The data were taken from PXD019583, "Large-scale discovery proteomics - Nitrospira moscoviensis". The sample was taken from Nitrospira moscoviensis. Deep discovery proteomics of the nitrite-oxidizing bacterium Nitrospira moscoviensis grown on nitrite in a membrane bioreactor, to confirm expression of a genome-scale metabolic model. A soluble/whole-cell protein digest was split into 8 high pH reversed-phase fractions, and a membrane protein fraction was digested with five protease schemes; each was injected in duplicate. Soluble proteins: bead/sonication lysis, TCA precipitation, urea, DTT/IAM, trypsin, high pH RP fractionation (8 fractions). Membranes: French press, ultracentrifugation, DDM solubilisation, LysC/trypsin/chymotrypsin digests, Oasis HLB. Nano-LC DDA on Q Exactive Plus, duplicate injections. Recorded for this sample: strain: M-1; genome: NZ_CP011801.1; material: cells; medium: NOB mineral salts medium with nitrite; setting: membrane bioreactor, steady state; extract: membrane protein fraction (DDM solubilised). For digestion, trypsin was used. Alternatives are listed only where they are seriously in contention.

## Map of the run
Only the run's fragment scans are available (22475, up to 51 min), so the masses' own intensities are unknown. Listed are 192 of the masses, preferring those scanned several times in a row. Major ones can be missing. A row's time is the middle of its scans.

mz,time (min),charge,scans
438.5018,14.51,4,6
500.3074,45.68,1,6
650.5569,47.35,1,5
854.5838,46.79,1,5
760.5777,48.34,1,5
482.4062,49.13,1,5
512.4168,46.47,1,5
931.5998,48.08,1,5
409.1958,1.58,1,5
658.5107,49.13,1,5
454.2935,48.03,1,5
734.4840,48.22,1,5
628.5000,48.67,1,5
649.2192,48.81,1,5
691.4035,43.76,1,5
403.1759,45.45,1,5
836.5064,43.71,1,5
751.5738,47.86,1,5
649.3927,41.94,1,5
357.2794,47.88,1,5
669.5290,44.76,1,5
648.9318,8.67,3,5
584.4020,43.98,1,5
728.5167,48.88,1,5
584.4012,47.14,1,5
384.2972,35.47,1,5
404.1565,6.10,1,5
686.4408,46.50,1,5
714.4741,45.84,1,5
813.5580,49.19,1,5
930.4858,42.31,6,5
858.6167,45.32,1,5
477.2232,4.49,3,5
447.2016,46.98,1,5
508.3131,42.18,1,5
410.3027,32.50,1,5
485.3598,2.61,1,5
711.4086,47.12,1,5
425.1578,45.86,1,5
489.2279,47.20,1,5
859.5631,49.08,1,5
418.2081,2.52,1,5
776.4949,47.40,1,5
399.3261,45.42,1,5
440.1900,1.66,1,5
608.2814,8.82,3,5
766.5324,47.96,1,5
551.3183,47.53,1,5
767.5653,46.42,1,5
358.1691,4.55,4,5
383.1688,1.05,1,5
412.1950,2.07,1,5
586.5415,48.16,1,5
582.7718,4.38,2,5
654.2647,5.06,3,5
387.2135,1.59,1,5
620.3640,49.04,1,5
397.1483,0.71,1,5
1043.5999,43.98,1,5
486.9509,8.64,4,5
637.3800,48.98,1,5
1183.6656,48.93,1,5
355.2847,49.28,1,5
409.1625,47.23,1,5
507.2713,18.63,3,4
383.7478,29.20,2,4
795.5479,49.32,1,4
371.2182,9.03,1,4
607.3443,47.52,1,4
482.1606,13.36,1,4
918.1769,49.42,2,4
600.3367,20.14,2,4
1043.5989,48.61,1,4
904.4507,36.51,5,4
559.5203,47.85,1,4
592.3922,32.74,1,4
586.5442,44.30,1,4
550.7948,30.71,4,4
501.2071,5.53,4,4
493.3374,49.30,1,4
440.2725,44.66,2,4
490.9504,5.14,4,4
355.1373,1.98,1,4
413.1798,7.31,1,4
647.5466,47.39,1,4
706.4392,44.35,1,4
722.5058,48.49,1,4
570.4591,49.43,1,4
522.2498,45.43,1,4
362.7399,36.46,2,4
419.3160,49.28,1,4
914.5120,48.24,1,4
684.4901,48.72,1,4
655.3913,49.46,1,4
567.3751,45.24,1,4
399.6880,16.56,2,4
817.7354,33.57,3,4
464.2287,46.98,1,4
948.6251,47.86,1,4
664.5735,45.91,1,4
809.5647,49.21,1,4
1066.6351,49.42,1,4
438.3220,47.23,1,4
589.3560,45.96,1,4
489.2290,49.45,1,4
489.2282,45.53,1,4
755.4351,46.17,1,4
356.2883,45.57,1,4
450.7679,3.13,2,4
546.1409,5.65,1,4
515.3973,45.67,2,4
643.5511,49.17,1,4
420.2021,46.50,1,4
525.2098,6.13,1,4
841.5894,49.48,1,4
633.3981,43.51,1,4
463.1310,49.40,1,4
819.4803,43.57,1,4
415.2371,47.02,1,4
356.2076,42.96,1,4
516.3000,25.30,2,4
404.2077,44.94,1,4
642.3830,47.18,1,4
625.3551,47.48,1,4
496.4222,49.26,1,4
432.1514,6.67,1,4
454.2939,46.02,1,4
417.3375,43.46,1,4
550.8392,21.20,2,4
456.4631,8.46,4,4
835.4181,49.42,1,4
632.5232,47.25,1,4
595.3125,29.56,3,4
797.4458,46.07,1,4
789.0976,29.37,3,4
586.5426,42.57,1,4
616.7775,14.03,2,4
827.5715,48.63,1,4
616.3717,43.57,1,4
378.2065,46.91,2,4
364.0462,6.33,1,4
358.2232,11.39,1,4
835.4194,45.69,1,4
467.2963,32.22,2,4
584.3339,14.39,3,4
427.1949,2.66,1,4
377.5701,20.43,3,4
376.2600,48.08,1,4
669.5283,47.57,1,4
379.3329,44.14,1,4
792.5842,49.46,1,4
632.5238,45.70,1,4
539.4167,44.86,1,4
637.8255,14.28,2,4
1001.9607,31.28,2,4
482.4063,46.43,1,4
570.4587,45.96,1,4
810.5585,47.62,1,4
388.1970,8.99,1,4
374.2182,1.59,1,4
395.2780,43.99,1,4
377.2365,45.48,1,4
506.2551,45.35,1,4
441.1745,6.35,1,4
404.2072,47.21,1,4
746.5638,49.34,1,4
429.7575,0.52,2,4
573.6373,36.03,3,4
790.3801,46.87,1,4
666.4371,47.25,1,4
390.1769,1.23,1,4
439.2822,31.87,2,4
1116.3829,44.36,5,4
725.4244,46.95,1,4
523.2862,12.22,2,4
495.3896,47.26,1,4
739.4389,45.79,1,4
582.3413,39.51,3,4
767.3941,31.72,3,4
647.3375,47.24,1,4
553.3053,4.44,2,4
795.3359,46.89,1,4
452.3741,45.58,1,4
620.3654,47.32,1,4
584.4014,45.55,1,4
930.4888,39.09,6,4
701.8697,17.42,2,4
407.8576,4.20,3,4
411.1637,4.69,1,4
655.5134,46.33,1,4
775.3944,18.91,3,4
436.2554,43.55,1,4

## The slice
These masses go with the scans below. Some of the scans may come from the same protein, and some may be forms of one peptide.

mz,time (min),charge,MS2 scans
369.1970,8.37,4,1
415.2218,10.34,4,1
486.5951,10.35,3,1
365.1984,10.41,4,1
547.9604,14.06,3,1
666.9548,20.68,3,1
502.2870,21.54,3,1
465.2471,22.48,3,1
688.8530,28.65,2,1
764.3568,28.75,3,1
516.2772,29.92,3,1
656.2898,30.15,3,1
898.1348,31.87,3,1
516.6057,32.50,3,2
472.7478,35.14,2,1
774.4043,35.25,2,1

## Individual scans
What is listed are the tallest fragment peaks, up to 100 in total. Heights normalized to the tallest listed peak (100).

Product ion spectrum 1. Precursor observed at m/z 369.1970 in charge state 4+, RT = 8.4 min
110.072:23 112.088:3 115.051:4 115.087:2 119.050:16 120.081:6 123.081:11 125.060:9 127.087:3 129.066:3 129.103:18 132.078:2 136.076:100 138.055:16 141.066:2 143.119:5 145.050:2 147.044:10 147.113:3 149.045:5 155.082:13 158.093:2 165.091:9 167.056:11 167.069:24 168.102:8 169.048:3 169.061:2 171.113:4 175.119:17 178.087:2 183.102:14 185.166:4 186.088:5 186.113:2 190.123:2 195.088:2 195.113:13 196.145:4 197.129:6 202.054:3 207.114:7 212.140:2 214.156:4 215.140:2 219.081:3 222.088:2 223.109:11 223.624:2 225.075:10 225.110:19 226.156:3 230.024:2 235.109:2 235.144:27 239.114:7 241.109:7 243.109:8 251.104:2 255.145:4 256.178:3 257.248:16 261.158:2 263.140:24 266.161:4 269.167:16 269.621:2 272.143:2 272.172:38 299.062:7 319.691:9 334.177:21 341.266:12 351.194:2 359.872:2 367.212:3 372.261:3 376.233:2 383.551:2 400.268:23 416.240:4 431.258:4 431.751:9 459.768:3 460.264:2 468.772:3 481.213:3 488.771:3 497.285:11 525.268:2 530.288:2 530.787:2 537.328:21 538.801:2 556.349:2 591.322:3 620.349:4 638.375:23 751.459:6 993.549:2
Identified fragments:
175.119 → y1+
272.172 → y2+
400.268 → y3+
537.328 → y4+
269.167 → y4++
638.375 → y5+
319.691 → y5++
751.459 → y6+
376.233 → y6++
468.772 → y8++
497.285 → y9++
263.140 → b2+
334.177 → b3+
481.213 → b4+
158.093 → y1-NH3+
255.145 → y2-NH3+
431.258 → y7-H2O++
431.751 → y7-NH3++
459.768 → y8-H2O++
460.264 → y8-NH3++
488.771 → y9-NH3++
235.144 → a2+
115.051 → internal-GG
143.119 → internal-VA-CO
171.113 → internal-VA
186.088 → internal-GQ
197.129 → internal-IT-H2O
215.140 → internal-IT
219.081 → internal-AM[+15.9949]
226.156 → internal-KP
239.114 → internal-TH
243.109 → internal-GGQ
266.161 → internal-HK
367.212 → internal-THK
110.072 → Imm-H
112.088 → Imm-R-NH3
136.076 → Imm-Y
Peptide: YVAM[+15.9949]GGQITHKPR, high, 99%
Source protein: Putative Nitrite oxidoreductase, cytochrome c containing membrane subunit (NITMOv2_3640, A0A0K2GHE3)

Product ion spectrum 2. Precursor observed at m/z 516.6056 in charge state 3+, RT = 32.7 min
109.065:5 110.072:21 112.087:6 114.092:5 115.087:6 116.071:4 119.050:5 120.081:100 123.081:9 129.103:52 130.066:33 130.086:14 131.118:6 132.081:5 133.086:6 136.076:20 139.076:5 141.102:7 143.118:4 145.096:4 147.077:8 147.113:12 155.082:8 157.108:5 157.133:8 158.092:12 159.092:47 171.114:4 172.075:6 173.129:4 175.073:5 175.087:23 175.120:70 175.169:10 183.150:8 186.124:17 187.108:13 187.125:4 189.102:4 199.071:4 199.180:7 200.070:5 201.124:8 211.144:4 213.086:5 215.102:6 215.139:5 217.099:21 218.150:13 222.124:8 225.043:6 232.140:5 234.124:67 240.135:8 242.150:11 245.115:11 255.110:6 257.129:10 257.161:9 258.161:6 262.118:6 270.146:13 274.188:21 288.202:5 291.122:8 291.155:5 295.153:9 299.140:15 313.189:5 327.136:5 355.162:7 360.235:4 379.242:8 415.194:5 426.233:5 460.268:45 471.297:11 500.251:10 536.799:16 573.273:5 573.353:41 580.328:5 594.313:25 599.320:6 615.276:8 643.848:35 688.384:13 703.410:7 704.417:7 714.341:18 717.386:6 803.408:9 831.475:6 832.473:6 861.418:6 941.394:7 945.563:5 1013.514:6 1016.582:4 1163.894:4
Identified fragments:
175.120 → y1+
274.188 → y2+
460.268 → y3+
573.353 → y4+
688.384 → y5+
803.408 → y6+
536.799 → y8++
594.313 → y9++
643.848 → y10++
717.386 → y11++
262.118 → b2+
157.108 → y1-H2O+
158.092 → y1-NH3+
257.161 → y2-NH3+
222.124 → y3-NH3++
234.124 → a2+
187.108 → internal-VN[+0.9840]-CO
215.102 → internal-VN[+0.9840]
500.251 → internal-N[+0.9840]RID
112.087 → Imm-R-NH3
120.081 → Imm-F
159.092 → Imm-W
Peptide: NFVN[+0.9840]RIDDIWVR, high, 99%
Source protein: Putative Nitrite oxidoreductase, cytochrome c containing membrane subunit (NITMOv2_3640, A0A0K2GHE3)

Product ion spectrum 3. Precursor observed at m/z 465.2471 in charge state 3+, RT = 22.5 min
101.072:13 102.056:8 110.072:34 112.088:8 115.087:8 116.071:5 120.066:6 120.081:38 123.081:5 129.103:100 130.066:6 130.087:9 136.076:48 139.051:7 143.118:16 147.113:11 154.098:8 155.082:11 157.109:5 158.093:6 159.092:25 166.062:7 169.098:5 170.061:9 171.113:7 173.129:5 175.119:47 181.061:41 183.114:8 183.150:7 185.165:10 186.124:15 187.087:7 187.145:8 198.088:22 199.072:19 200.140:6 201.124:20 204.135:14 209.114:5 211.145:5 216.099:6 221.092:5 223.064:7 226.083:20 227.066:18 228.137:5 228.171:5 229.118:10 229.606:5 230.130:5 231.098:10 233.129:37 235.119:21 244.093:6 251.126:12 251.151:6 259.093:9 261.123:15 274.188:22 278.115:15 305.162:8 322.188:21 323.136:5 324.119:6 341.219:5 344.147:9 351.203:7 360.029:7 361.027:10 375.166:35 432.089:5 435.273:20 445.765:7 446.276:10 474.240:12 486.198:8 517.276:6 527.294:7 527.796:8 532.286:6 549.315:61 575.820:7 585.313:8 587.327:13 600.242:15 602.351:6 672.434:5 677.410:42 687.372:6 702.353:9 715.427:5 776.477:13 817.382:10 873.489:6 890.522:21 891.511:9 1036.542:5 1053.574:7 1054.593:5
Identified fragments:
175.119 → y1+
322.188 → y2+
435.273 → y3+
549.315 → y4+
677.410 → y5+
776.477 → y6+
890.522 → y7+
445.765 → y7++
527.294 → y8++
575.820 → y9++
244.093 → b2+
157.109 → y1-H2O+
158.093 → y1-NH3+
305.162 → y2-NH3+
532.286 → y4-NH3+
873.489 → y7-NH3+
226.083 → b2-H2O+
227.066 → b2-NH3+
323.136 → b3-H2O+
324.119 → b3-NH3+
486.198 → b4-H2O+
600.242 → b5-H2O+
101.072 → a1+
216.099 → a2+
375.166 → internal-PYN
112.088 → Imm-R-NH3
120.081 → Imm-F
136.076 → Imm-Y
527.796 → y8++ 13C
Peptide: QDPYNVKNIFR, high, 99%
Source protein: Putative Nitrite oxidoreductase, cytochrome c containing membrane subunit (NITMOv2_3640, A0A0K2GHE3)

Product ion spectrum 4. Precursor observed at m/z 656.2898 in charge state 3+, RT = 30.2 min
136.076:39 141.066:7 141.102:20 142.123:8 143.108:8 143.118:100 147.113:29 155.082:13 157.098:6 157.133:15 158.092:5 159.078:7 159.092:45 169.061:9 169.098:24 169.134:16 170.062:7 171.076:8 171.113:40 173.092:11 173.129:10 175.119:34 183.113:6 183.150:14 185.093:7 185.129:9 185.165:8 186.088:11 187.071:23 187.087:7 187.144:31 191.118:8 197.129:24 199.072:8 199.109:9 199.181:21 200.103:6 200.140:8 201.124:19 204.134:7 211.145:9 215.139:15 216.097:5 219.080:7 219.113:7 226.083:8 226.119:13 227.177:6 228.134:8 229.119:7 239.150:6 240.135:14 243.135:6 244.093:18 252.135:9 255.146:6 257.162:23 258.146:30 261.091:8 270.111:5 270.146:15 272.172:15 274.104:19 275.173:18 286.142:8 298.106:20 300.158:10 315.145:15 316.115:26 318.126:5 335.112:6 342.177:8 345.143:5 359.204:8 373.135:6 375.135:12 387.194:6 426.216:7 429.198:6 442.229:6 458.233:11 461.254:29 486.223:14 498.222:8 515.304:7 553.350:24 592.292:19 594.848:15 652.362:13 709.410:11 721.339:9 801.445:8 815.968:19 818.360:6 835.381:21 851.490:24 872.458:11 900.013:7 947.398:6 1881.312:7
Identified fragments:
147.113 → y1+
275.173 → y2+
461.254 → y3+
592.292 → y4+
721.339 → y5+
835.381 → y6+
171.113 → b2+
300.158 → b3+
486.223 → b5+
257.162 → y2-H2O+
258.146 → y2-NH3+
818.360 → y6-NH3+
947.398 → y7-NH3+
143.118 → a2+
274.104 → internal-SAD
286.142 → internal-VEG
298.106 → internal-EGE-H2O
316.115 → internal-EGE
373.135 → internal-ENE
375.135 → internal-MEN
429.198 → internal-EGEI
159.092 → Imm-W
Peptide: AVEGEISADMENEMWQK, high, 99%
Source protein: Putative Nitrite oxidoreductase, cytochrome c containing membrane subunit (NITMOv2_3640, A0A0K2GHE3)

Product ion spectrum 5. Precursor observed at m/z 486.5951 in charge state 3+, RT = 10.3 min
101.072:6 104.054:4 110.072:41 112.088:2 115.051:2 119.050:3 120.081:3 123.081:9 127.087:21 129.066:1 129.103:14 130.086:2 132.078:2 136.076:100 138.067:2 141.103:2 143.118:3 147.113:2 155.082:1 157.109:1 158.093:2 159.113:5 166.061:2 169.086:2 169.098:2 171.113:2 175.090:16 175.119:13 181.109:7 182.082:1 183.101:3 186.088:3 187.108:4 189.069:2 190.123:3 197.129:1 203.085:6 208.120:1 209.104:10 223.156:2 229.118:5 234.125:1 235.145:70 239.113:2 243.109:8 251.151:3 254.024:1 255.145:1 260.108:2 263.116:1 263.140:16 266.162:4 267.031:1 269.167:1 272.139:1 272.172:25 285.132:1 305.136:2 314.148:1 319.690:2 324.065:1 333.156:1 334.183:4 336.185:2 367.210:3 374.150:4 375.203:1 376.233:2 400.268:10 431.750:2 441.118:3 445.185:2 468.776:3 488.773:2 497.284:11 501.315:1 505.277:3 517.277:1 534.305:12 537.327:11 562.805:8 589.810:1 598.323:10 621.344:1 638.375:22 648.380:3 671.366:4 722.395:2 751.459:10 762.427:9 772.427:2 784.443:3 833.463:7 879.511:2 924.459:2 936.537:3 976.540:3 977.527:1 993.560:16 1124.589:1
Compared with scan 1, this peptide measures about 16.00 Da lighter. The peaks in common include that scan's y4+, y4++, y5+, y5++, y6+, y6++, y8++ and y9++.
Identified fragments:
175.119 → y1+
272.172 → y2+
400.268 → y3+
537.327 → y4+
269.167 → y4++
638.375 → y5+
319.690 → y5++
751.459 → y6+
376.233 → y6++
879.511 → y7+
936.537 → y8+
468.776 → y8++
993.560 → y9+
497.284 → y9++
562.805 → y10++
598.323 → y11++
263.140 → b2+
157.109 → y1-H2O+
158.093 → y1-NH3+
255.145 → y2-NH3+
621.344 → y5-NH3+
431.750 → y7-NH3++
976.540 → y9-NH3+
488.773 → y9-NH3++
589.810 → y11-NH3++
235.145 → a2+
115.051 → internal-GG
143.118 → internal-VA-CO
171.113 → internal-VA
175.090 → internal-AM-CO
186.088 → internal-GQ
189.069 → internal-MG
203.085 → internal-AM
239.113 → internal-TH
243.109 → internal-GGQ
260.108 → internal-AMG
266.162 → internal-HK
367.210 → internal-THK
374.150 → internal-MGGQ
101.072 → Imm-Q
104.054 → Imm-M
110.072 → Imm-H
112.088 → Imm-R-NH3
136.076 → Imm-Y
Peptide: YVAMGGQITHKPR, high, 99%
Source protein: Putative Nitrite oxidoreductase, cytochrome c containing membrane subunit (NITMOv2_3640, A0A0K2GHE3)

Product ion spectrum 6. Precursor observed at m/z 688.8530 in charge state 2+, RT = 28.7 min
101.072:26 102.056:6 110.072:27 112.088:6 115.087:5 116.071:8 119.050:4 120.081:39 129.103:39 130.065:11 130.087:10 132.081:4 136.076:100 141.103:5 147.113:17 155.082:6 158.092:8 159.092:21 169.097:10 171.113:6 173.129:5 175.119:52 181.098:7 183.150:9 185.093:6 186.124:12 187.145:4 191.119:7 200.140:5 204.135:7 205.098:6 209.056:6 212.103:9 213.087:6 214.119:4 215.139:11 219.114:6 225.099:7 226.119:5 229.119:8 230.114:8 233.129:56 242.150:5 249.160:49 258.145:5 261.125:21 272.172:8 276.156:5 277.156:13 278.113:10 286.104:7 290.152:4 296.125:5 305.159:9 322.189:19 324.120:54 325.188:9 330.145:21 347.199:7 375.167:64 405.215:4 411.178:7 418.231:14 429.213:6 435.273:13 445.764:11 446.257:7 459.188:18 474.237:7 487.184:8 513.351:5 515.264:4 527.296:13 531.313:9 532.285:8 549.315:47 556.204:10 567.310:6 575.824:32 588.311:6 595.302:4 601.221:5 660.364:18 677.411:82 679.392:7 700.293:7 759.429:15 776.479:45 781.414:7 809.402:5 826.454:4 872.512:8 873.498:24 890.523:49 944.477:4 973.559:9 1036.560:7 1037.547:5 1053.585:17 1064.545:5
Against scan 3, this peptide measures about 17.03 Da lighter. Recurring here: that scan's y3+, y4+, y5+, y6+, y7+, y7++, y8++ and y9++.
Identified fragments:
175.119 → y1+
322.189 → y2+
435.273 → y3+
549.315 → y4+
677.411 → y5+
776.479 → y6+
890.523 → y7+
445.764 → y7++
1053.585 → y8+
527.296 → y8++
575.824 → y9++
324.120 → b3+
487.184 → b4+
601.221 → b5+
700.293 → b6+
158.092 → y1-NH3+
305.159 → y2-NH3+
532.285 → y4-NH3+
873.498 → y7-NH3+
1036.560 → y8-NH3+
567.310 → y9-NH3++
209.056 → b2-H2O+
296.125 → a3+
459.188 → a4+
185.093 → internal-DP-CO
186.124 → internal-NV-CO
213.087 → internal-DP
214.119 → internal-NV
233.129 → internal-PY-CO
261.125 → internal-PY
278.113 → internal-YN
375.167 → internal-PYN
474.237 → internal-PYNV
101.072 → Imm-Q
112.088 → Imm-R-NH3
120.081 → Imm-F
136.076 → Imm-Y
Peptide: [-17.0265]-QDPYNVKNIFR, high, 99%
Source protein: Putative Nitrite oxidoreductase, cytochrome c containing membrane subunit (NITMOv2_3640, A0A0K2GHE3)

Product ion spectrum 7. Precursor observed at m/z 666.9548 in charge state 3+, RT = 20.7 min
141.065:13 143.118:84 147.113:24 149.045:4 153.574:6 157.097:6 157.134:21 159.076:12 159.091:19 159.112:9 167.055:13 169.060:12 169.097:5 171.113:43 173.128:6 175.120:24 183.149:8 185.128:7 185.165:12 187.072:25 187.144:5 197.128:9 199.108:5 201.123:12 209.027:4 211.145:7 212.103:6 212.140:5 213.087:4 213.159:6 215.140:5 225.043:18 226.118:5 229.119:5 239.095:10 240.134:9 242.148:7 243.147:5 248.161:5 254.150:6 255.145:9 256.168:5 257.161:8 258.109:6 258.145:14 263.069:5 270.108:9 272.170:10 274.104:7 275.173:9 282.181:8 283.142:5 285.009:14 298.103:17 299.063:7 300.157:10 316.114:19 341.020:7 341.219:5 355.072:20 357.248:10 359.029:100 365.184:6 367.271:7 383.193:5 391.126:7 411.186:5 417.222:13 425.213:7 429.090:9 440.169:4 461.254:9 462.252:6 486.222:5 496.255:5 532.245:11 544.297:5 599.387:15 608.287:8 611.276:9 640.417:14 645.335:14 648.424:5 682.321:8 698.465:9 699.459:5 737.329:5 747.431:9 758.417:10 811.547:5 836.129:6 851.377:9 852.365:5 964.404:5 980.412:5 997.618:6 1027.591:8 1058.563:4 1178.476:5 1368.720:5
Against scan 4, the neutral mass is about 31.99 Da heavier. Recurring here: that scan's b2+, b3+, b5+, y1+, y2+ and y3+.
Identified fragments:
147.113 → y1+
275.173 → y2+
461.254 → y3+
608.287 → y4+
737.329 → y5+
851.377 → y6+
980.412 → y7+
964.404 → y16++
171.113 → b2+
300.157 → b3+
486.222 → b5+
257.161 → y2-H2O+
258.145 → y2-NH3+
1178.476 → y9-CH4SO+
143.118 → a2+
274.104 → internal-SAD
298.103 → internal-EGE-H2O
316.114 → internal-EGE
391.126 → internal-M[+15.9949]EN
159.091 → Imm-W
Peptide: AVEGEISADM[+15.9949]ENEM[+15.9949]WQK, high, 99%
Source protein: Putative Nitrite oxidoreductase, cytochrome c containing membrane subunit (NITMOv2_3640, A0A0K2GHE3)
Looks chimeric with: AIYKRPEDGIVLIDQNR (3+), giving y1+ 175.120, b2+ 185.128, y3+ 417.222, y4+ 532.245, y5+ 645.335, y6+ 758.417, y9+ 1027.591, y12+ 1368.720

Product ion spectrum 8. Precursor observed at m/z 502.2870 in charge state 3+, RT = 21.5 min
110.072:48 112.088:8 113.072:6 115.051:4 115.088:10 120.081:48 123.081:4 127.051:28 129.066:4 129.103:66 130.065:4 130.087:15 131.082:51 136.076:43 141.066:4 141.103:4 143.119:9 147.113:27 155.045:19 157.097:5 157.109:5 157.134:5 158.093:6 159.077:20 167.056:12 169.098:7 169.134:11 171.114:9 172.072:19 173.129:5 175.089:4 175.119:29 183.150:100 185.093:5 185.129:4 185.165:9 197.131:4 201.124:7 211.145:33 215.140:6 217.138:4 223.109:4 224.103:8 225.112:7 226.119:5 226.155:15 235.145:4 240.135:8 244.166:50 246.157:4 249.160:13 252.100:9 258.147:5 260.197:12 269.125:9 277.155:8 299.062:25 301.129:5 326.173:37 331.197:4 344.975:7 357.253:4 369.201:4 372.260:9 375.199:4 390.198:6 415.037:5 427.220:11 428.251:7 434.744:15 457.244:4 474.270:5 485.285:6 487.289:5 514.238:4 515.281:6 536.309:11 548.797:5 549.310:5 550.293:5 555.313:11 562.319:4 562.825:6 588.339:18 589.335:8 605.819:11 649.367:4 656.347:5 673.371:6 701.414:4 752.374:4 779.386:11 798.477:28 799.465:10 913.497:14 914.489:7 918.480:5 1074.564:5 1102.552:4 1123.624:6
Identified fragments:
147.113 → y1+
244.166 → y2+
372.260 → y3+
487.289 → y4+
588.339 → y5+
701.414 → y6+
798.477 → y7+
913.497 → y8+
1123.624 → y10+
562.319 → y10++
172.072 → b2+
269.125 → b3+
129.103 → y1-H2O+
130.087 → y1-NH3+
226.155 → y2-H2O+
235.145 → y4-H2O++
155.045 → b2-NH3+
252.100 → b3-NH3+
562.825 → y10++ 13C
Peptide: GNPLPIDPLTDKPK, high, 99%
Source protein: Putative Nitrite oxidoreductase, cytochrome c containing membrane subunit (NITMOv2_3640, A0A0K2GHE3)

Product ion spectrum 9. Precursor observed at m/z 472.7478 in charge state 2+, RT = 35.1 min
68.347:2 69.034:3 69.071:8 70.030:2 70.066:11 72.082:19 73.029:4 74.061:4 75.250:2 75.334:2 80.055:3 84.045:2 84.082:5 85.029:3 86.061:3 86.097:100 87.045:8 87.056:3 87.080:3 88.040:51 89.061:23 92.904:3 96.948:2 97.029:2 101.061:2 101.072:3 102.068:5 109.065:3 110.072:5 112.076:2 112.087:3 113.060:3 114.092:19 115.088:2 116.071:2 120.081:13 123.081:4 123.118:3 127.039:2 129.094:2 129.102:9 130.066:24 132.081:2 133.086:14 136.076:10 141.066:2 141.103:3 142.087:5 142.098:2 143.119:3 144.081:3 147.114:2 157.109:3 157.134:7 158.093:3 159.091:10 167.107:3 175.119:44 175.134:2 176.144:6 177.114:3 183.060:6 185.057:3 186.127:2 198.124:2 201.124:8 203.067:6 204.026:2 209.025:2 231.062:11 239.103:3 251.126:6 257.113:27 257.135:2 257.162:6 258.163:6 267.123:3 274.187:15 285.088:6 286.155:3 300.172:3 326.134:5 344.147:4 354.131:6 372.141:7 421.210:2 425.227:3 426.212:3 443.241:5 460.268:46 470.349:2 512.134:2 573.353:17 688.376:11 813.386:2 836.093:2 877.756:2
Relative to scan 2, the neutral mass is about 603.31 Da lighter. Recurring here: that scan's y1+, y2+, y3+, y4+ and y5+.
Identified fragments:
175.119 → y1+
274.187 → y2+
460.268 → y3+
573.353 → y4+
688.376 → y5+
142.087 → b1+
257.113 → b2+
372.141 → b3+
157.109 → y1-H2O+
158.093 → y1-NH3+
257.162 → y2-NH3+
443.241 → y3-NH3+
239.103 → b2-H2O+
354.131 → b3-H2O+
114.092 → a1+
344.147 → a3+
203.067 → internal-DD-CO
231.062 → internal-DD
258.163 → internal-WV-CO
286.155 → internal-WV
300.172 → internal-IW
72.082 → Imm-V
86.097 → Imm-L/I
88.040 → Imm-D
112.087 → Imm-R-NH3
159.091 → Imm-W
Peptide: [+27.9949]-IDDIWVR, medium, 80%
Source protein: Putative Nitrite oxidoreductase, cytochrome c containing membrane subunit (NITMOv2_3640, A0A0K2GHE3), if the peptide is right

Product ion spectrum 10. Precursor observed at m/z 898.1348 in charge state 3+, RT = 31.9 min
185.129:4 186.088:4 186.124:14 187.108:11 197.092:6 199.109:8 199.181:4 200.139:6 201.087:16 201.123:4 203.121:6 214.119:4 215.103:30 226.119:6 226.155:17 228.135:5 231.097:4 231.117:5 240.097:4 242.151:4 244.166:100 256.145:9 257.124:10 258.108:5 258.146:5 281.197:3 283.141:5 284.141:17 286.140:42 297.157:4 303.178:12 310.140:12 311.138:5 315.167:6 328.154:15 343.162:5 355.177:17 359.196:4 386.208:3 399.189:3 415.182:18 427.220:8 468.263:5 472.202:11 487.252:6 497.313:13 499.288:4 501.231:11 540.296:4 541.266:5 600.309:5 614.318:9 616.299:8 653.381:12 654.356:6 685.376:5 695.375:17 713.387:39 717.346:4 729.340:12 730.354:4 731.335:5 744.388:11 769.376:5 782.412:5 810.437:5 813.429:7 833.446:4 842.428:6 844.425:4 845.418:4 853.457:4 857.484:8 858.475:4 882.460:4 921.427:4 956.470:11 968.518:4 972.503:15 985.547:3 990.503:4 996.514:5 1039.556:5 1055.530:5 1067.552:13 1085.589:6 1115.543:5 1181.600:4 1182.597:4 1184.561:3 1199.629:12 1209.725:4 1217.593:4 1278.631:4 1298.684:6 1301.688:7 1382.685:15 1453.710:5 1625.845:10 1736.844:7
Identified fragments:
244.166 → y2+
359.196 → y3+
487.252 → y4+
616.299 → y5+
744.388 → y6+
857.484 → y7+
972.503 → y8+
1085.589 → y9+
1199.629 → y10+
1298.684 → y11+
1625.845 → y14+
813.429 → y14++
990.503 → y17++
215.103 → b2+
286.140 → b3+
415.182 → b4+
472.202 → b5+
600.309 → b6+
713.387 → b7+
810.437 → b8+
996.514 → b9+
1067.552 → b10+
226.155 → y2-H2O+
1181.600 → y10-H2O+
1182.597 → y10-NH3+
197.092 → b2-H2O+
695.375 → b7-H2O+
187.108 → a2+
258.146 → a3+
968.518 → a9+
1039.556 → a10+
186.124 → internal-GK
199.109 → internal-PT
200.139 → internal-NI-CO
201.087 → internal-AE
214.119 → internal-VN
228.135 → internal-NI
231.097 → internal-TE
240.097 → internal-EQ-H2O
256.145 → internal-PW-CO
258.108 → internal-EQ
284.141 → internal-PW
297.157 → internal-EGK-H2O
310.140 → internal-PTE-H2O
315.167 → internal-EGK
328.154 → internal-PTE
343.162 → internal-EVN
355.177 → internal-PWA
399.189 → internal-APTE
427.220 → internal-PTEV
468.263 → internal-LPWA
499.288 → internal-IKEQ
501.231 → internal-KEQD
541.266 → internal-PTEVN
Peptide: [+27.9949]-SVAEGKLPWAPTEVNIDIKEQDPK, fairly high, 90%
Source protein: Putative Nitrite oxidoreductase, cytochrome c containing membrane subunit (NITMOv2_3640, A0A0K2GHE3)

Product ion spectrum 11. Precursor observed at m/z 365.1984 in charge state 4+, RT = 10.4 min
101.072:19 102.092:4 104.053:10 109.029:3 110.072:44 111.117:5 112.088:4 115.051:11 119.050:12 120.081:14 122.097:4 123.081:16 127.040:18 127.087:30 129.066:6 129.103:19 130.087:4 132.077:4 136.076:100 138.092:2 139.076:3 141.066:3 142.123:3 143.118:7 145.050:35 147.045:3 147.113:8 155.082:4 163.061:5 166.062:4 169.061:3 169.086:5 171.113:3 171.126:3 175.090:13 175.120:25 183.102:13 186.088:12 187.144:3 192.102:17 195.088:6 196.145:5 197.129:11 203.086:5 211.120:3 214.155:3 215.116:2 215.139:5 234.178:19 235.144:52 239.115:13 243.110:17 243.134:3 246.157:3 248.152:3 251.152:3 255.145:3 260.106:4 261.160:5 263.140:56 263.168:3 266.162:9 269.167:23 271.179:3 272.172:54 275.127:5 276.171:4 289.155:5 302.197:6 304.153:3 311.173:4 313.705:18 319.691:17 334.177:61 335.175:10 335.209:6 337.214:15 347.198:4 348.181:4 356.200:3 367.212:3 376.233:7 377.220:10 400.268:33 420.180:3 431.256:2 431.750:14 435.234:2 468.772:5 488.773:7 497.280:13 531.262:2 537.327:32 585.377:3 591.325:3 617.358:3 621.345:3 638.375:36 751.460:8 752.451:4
The same neutral mass as scan 5, in a different charge state and at about the same time. Shared peaks include that scan's y4+, y4++, y5+, y5++, y6+, y6++, y8++ and y9++.
Identified fragments:
175.120 → y1+
272.172 → y2+
400.268 → y3+
537.327 → y4+
269.167 → y4++
638.375 → y5+
319.691 → y5++
751.460 → y6+
376.233 → y6++
468.772 → y8++
497.280 → y9++
263.140 → b2+
334.177 → b3+
255.145 → y2-NH3+
621.345 → y5-NH3+
431.256 → y7-H2O++
431.750 → y7-NH3++
488.773 → y9-NH3++
235.144 → a2+
115.051 → internal-GG
143.118 → internal-VA-CO
171.113 → internal-VA
175.090 → internal-AM-CO
186.088 → internal-GQ
187.144 → internal-IT-CO
197.129 → internal-IT-H2O
203.086 → internal-AM
211.120 → internal-TH-CO
215.139 → internal-IT
239.115 → internal-TH
243.110 → internal-GGQ
260.106 → internal-AMG
266.162 → internal-HK
367.212 → internal-THK
101.072 → Imm-Q
104.053 → Imm-M
110.072 → Imm-H
112.088 → Imm-R-NH3
136.076 → Imm-Y
Peptide: YVAMGGQITHKPR, high, 99%
Source protein: Putative Nitrite oxidoreductase, cytochrome c containing membrane subunit (NITMOv2_3640, A0A0K2GHE3)

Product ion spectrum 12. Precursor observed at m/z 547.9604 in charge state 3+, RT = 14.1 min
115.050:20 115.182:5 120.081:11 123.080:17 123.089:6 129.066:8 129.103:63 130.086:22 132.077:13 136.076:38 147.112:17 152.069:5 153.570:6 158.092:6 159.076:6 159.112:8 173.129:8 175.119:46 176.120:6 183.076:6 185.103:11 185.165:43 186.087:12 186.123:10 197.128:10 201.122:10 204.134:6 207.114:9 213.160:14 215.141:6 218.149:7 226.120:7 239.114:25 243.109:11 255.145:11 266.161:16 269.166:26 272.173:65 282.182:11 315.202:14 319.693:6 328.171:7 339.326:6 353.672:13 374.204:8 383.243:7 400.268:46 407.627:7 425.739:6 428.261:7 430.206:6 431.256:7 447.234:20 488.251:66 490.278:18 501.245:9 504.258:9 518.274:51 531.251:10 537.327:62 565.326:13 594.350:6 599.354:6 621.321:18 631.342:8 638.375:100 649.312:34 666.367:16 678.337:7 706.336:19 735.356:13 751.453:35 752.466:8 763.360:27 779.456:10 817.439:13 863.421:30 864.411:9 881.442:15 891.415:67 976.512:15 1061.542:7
Compared with scan 11, the neutral mass is about 184.09 Da heavier. Recurring here: scan 11's y1+, y2+, y3+, y4+, y4++, y5+, y5++ and y6+. Shifted by that mass: scan 11's b2+ to 447.234 (b3+ here), b3+ to 518.274 (b4+ here).
Identified fragments:
175.119 → y1+
272.173 → y2+
400.268 → y3+
537.327 → y4+
269.166 → y4++
638.375 → y5+
319.693 → y5++
751.453 → y6+
185.103 → b1+
447.234 → b3+
518.274 → b4+
649.312 → b5+
706.336 → b6+
353.672 → b6++
763.360 → b7+
891.415 → b8+
158.092 → y1-NH3+
255.145 → y2-NH3+
383.243 → y3-NH3+
431.256 → y7-H2O++
430.206 → b3-NH3+
501.245 → b4-NH3+
490.278 → a4+
621.321 → a5+
678.337 → a6+
863.421 → a8+
115.050 → internal-GG
186.087 → internal-GQ
197.128 → internal-IT-H2O
215.141 → internal-IT
239.114 → internal-TH
243.109 → internal-GGQ
266.161 → internal-HK
136.076 → Imm-Y
Peptide: [+27.9949]-RYVAMGGQITHKPR, fairly high, 85%
Source protein: Putative Nitrite oxidoreductase, cytochrome c containing membrane subunit (NITMOv2_3640, A0A0K2GHE3)

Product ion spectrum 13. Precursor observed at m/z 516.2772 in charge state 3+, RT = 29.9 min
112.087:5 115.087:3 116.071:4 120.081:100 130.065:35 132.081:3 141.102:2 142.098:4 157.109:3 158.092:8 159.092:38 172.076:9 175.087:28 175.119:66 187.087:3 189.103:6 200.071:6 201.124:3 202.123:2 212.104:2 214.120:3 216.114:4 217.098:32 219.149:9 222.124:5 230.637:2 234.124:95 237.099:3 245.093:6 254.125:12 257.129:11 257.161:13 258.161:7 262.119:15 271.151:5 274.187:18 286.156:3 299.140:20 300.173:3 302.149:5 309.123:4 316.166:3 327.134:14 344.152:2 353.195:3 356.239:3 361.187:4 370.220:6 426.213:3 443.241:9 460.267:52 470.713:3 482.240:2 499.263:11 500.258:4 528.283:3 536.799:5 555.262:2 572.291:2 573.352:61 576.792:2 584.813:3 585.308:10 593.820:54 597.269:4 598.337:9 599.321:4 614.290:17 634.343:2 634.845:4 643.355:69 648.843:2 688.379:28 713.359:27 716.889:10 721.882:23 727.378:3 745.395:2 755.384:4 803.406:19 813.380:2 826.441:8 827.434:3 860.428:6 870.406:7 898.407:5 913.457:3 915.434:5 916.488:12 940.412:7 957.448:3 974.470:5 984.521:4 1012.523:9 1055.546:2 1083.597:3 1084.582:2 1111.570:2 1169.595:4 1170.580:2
Against scan 2, the neutral mass is about 0.99 Da lighter. Recurring here: that scan's b2+, y1+, y2+, y3+, y4+, y5+, y6+ and y8++. Shifted by that mass, divided by the ion's charge: that scan's y9++ to 593.820, y10++ to 643.355, y11++ to 716.889.
Identified fragments:
175.119 → y1+
274.187 → y2+
460.267 → y3+
230.637 → y3++
573.352 → y4+
688.379 → y5+
803.406 → y6+
916.488 → y7+
536.799 → y8++
593.820 → y9++
643.355 → y10++
716.889 → y11++
262.119 → b2+
361.187 → b3+
316.166 → b5++
974.470 → b8+
157.109 → y1-H2O+
158.092 → y1-NH3+
257.161 → y2-NH3+
443.241 → y3-NH3+
222.124 → y3-NH3++
528.283 → y8-NH3++
584.813 → y9-H2O++
585.308 → y9-NH3++
634.845 → y10-NH3++
245.093 → b2-NH3+
957.448 → b8-NH3+
234.124 → a2+
214.120 → internal-VN
258.161 → internal-WV-CO
271.151 → internal-NR
286.156 → internal-WV
300.173 → internal-IW
370.220 → internal-VNR
499.263 → internal-NRID
112.087 → Imm-R-NH3
120.081 → Imm-F
159.092 → Imm-W
Peptide: NFVNRIDDIWVR, high, 99%
Source protein: Putative Nitrite oxidoreductase, cytochrome c containing membrane subunit (NITMOv2_3640, A0A0K2GHE3)

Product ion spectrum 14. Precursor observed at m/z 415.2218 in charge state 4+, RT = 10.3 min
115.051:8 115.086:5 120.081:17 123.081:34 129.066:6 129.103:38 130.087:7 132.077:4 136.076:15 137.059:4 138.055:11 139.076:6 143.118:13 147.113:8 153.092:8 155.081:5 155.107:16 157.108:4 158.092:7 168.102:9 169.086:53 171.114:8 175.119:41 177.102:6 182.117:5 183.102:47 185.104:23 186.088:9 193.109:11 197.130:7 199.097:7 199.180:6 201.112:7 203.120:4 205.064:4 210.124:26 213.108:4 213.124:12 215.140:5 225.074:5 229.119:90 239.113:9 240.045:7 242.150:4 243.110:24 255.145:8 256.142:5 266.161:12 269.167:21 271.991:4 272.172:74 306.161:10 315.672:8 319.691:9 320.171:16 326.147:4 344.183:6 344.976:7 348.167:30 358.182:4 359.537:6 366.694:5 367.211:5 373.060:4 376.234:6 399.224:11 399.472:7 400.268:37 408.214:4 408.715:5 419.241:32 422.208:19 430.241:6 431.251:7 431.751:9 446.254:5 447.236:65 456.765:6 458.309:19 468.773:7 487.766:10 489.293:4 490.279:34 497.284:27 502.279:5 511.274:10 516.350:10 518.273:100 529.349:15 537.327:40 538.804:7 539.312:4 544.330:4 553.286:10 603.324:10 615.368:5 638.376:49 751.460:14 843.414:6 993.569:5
Against scan 12, the neutral mass is about 16.00 Da heavier. Recurring here: that scan's y1+, y2+, y3+, y4+, y4++, y5+, y5++ and y6+.
Identified fragments:
175.119 → y1+
272.172 → y2+
400.268 → y3+
537.327 → y4+
269.167 → y4++
638.376 → y5+
319.691 → y5++
751.460 → y6+
376.234 → y6++
468.773 → y8++
993.569 → y9+
497.284 → y9++
185.104 → b1+
348.167 → b2+
447.236 → b3+
518.273 → b4+
158.092 → y1-NH3+
255.145 → y2-NH3+
431.751 → y7-NH3++
843.414 → b8-CH4SO+
157.108 → a1+
320.171 → a2+
419.241 → a3+
490.279 → a4+
399.224 → precursor-CH4SO++++
115.051 → internal-GG
143.118 → internal-VA-CO
171.114 → internal-VA
186.088 → internal-GQ
197.130 → internal-IT-H2O
205.064 → internal-M[+15.9949]G
215.140 → internal-IT
239.113 → internal-TH
242.150 → internal-QI
243.110 → internal-GGQ
266.161 → internal-HK
367.211 → internal-THK
136.076 → Imm-Y
399.472 → precursor-CH4SO++++ 13C
Peptide: [+27.9949]-RYVAM[+15.9949]GGQITHKPR, fairly high, 85%
Source protein: Putative Nitrite oxidoreductase, cytochrome c containing membrane subunit (NITMOv2_3640, A0A0K2GHE3)

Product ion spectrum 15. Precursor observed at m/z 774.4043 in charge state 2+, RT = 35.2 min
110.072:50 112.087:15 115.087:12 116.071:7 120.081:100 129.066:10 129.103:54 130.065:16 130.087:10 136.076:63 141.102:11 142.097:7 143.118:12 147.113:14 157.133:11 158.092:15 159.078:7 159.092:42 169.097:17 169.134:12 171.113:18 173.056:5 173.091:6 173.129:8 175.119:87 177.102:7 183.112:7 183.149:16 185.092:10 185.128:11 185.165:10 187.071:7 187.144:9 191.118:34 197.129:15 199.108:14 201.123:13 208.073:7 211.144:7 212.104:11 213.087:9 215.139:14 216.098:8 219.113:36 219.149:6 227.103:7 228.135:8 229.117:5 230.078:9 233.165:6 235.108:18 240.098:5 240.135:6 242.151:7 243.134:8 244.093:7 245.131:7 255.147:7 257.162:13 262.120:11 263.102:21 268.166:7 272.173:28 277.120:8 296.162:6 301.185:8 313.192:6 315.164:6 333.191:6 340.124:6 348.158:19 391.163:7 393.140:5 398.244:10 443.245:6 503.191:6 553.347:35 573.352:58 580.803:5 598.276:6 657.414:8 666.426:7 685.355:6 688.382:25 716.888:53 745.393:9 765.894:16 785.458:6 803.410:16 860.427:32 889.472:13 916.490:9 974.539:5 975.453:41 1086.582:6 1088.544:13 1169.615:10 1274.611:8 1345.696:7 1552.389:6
The same neutral mass as scan 2, in a different charge state, but 3 min later. A modification may sit on another residue here, which would move the fragments between the two sites. Recurring here: that scan's y1+, y4+, y5+ and y6+.
Identified fragments:
175.119 → y1+
573.352 → y4+
688.382 → y5+
803.410 → y6+
916.490 → y7+
716.888 → y11++
263.102 → b2+
745.393 → b6+
860.427 → b7+
975.453 → b8+
1088.544 → b9+
1274.611 → b10+
158.092 → y1-NH3+
257.162 → y2-NH3+
443.245 → y3-NH3+
1169.615 → y9-NH3+
235.108 → a2+
765.894 → precursor-NH3++
112.087 → Imm-R-NH3
120.081 → Imm-F
159.092 → Imm-W
Peptide: N[+0.9840]FVNRIDDIWVR, high, 99%
Source protein: Putative Nitrite oxidoreductase, cytochrome c containing membrane subunit (NITMOv2_3640, A0A0K2GHE3)

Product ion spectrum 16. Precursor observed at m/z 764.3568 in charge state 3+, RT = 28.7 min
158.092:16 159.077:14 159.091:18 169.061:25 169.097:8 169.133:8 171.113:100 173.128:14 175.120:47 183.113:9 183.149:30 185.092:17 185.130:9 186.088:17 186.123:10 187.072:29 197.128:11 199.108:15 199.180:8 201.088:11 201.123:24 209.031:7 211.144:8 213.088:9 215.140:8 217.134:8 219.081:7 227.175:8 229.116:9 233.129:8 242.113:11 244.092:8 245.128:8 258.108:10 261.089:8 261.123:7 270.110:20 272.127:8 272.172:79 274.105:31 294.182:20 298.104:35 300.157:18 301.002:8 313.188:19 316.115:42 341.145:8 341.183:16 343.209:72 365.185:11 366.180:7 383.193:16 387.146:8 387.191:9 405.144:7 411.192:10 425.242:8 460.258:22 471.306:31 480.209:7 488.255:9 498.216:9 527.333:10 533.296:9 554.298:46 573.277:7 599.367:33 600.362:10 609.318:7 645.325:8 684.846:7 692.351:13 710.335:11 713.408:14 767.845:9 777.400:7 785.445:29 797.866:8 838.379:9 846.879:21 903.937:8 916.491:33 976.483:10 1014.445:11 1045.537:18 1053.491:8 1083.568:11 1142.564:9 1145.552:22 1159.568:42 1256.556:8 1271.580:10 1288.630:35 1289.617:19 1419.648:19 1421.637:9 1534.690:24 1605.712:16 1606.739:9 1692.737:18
Against scan 4, this peptide measures about 324.20 Da heavier. Recurring here: that scan's b2+ and b3+. Moved by the same mass: scan 4's y1+ to 471.306 (y4+ here), y2+ to 599.367 (y5+ here), y3+ to 785.445 (y6+ here), y4+ to 916.491 (y7+ here), y5+ to 1045.537 (y8+ here).
Identified fragments:
175.120 → y1+
272.172 → y2+
343.209 → y3+
471.306 → y4+
599.367 → y5+
785.445 → y6+
916.491 → y7+
1045.537 → y8+
1159.568 → y9+
1288.630 → y10+
1419.648 → y11+
710.335 → y11++
1534.690 → y12+
767.845 → y12++
1605.712 → y13+
1692.737 → y14+
846.879 → y14++
171.113 → b2+
300.157 → b3+
158.092 → y1-NH3+
1142.564 → y9-NH3+
1271.580 → y10-NH3+
838.379 → y14-NH3++
159.077 → internal-SA
169.061 → internal-EG-H2O
169.097 → internal-AP
173.128 → internal-IS-CO
183.113 → internal-IS-H2O
187.072 → internal-EG
201.123 → internal-IS
244.092 → internal-EN
261.089 → internal-ME
274.105 → internal-SAD
298.104 → internal-EGE-H2O
316.115 → internal-EGE
387.191 → internal-GEIS
405.144 → internal-SADM
159.091 → Imm-W
Peptide: AVEGEISADMENEMWQKAPR, high, 99%
Source protein: Putative Nitrite oxidoreductase, cytochrome c containing membrane subunit (NITMOv2_3640, A0A0K2GHE3)

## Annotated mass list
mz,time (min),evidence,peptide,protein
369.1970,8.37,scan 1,YVAM[+15.9949]GGQITHKPR,"Putative Nitrite oxidoreductase, cytochrome c containing membrane subunit (A0A0K2GHE3)"
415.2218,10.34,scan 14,[+27.9949]-RYVAM[+15.9949]GGQITHKPR,"Putative Nitrite oxidoreductase, cytochrome c containing membrane subunit (A0A0K2GHE3)"
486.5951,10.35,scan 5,YVAMGGQITHKPR,"Putative Nitrite oxidoreductase, cytochrome c containing membrane subunit (A0A0K2GHE3)"
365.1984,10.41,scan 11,YVAMGGQITHKPR,"Putative Nitrite oxidoreductase, cytochrome c containing membrane subunit (A0A0K2GHE3)"
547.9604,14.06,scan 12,[+27.9949]-RYVAMGGQITHKPR,"Putative Nitrite oxidoreductase, cytochrome c containing membrane subunit (A0A0K2GHE3)"
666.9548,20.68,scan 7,AVEGEISADM[+15.9949]ENEM[+15.9949]WQK,"Putative Nitrite oxidoreductase, cytochrome c containing membrane subunit (A0A0K2GHE3)"
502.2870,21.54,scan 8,GNPLPIDPLTDKPK,"Putative Nitrite oxidoreductase, cytochrome c containing membrane subunit (A0A0K2GHE3)"
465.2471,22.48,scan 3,QDPYNVKNIFR,"Putative Nitrite oxidoreductase, cytochrome c containing membrane subunit (A0A0K2GHE3)"
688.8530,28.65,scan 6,[-17.0265]-QDPYNVKNIFR,"Putative Nitrite oxidoreductase, cytochrome c containing membrane subunit (A0A0K2GHE3)"
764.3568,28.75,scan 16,AVEGEISADMENEMWQKAPR,"Putative Nitrite oxidoreductase, cytochrome c containing membrane subunit (A0A0K2GHE3)"
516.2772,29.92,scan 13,NFVNRIDDIWVR,"Putative Nitrite oxidoreductase, cytochrome c containing membrane subunit (A0A0K2GHE3)"
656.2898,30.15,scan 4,AVEGEISADMENEMWQK,"Putative Nitrite oxidoreductase, cytochrome c containing membrane subunit (A0A0K2GHE3)"
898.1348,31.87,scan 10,[+27.9949]-SVAEGKLPWAPTEVNIDIKEQDPK,"Putative Nitrite oxidoreductase, cytochrome c containing membrane subunit (A0A0K2GHE3)"
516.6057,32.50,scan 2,NFVN[+0.9840]RIDDIWVR,"Putative Nitrite oxidoreductase, cytochrome c containing membrane subunit (A0A0K2GHE3)"
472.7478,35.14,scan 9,[+27.9949]-IDDIWVR (uncertain),"Putative Nitrite oxidoreductase, cytochrome c containing membrane subunit (A0A0K2GHE3), if the peptide is right"
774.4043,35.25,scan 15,N[+0.9840]FVNRIDDIWVR,"Putative Nitrite oxidoreductase, cytochrome c containing membrane subunit (A0A0K2GHE3)"

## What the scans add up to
- Scans 1, 2, 3, 4, 5, 6, 7, 8, 10, 11, 12, 13, 14, 15 and 16: 8 peptides of Putative Nitrite oxidoreductase, cytochrome c containing membrane subunit (NITMOv2_3640, A0A0K2GHE3). These scans cover residues 241-251, 291-304, 313-358 and 378-401 of its 591 residues. Scan 9 may belong here too.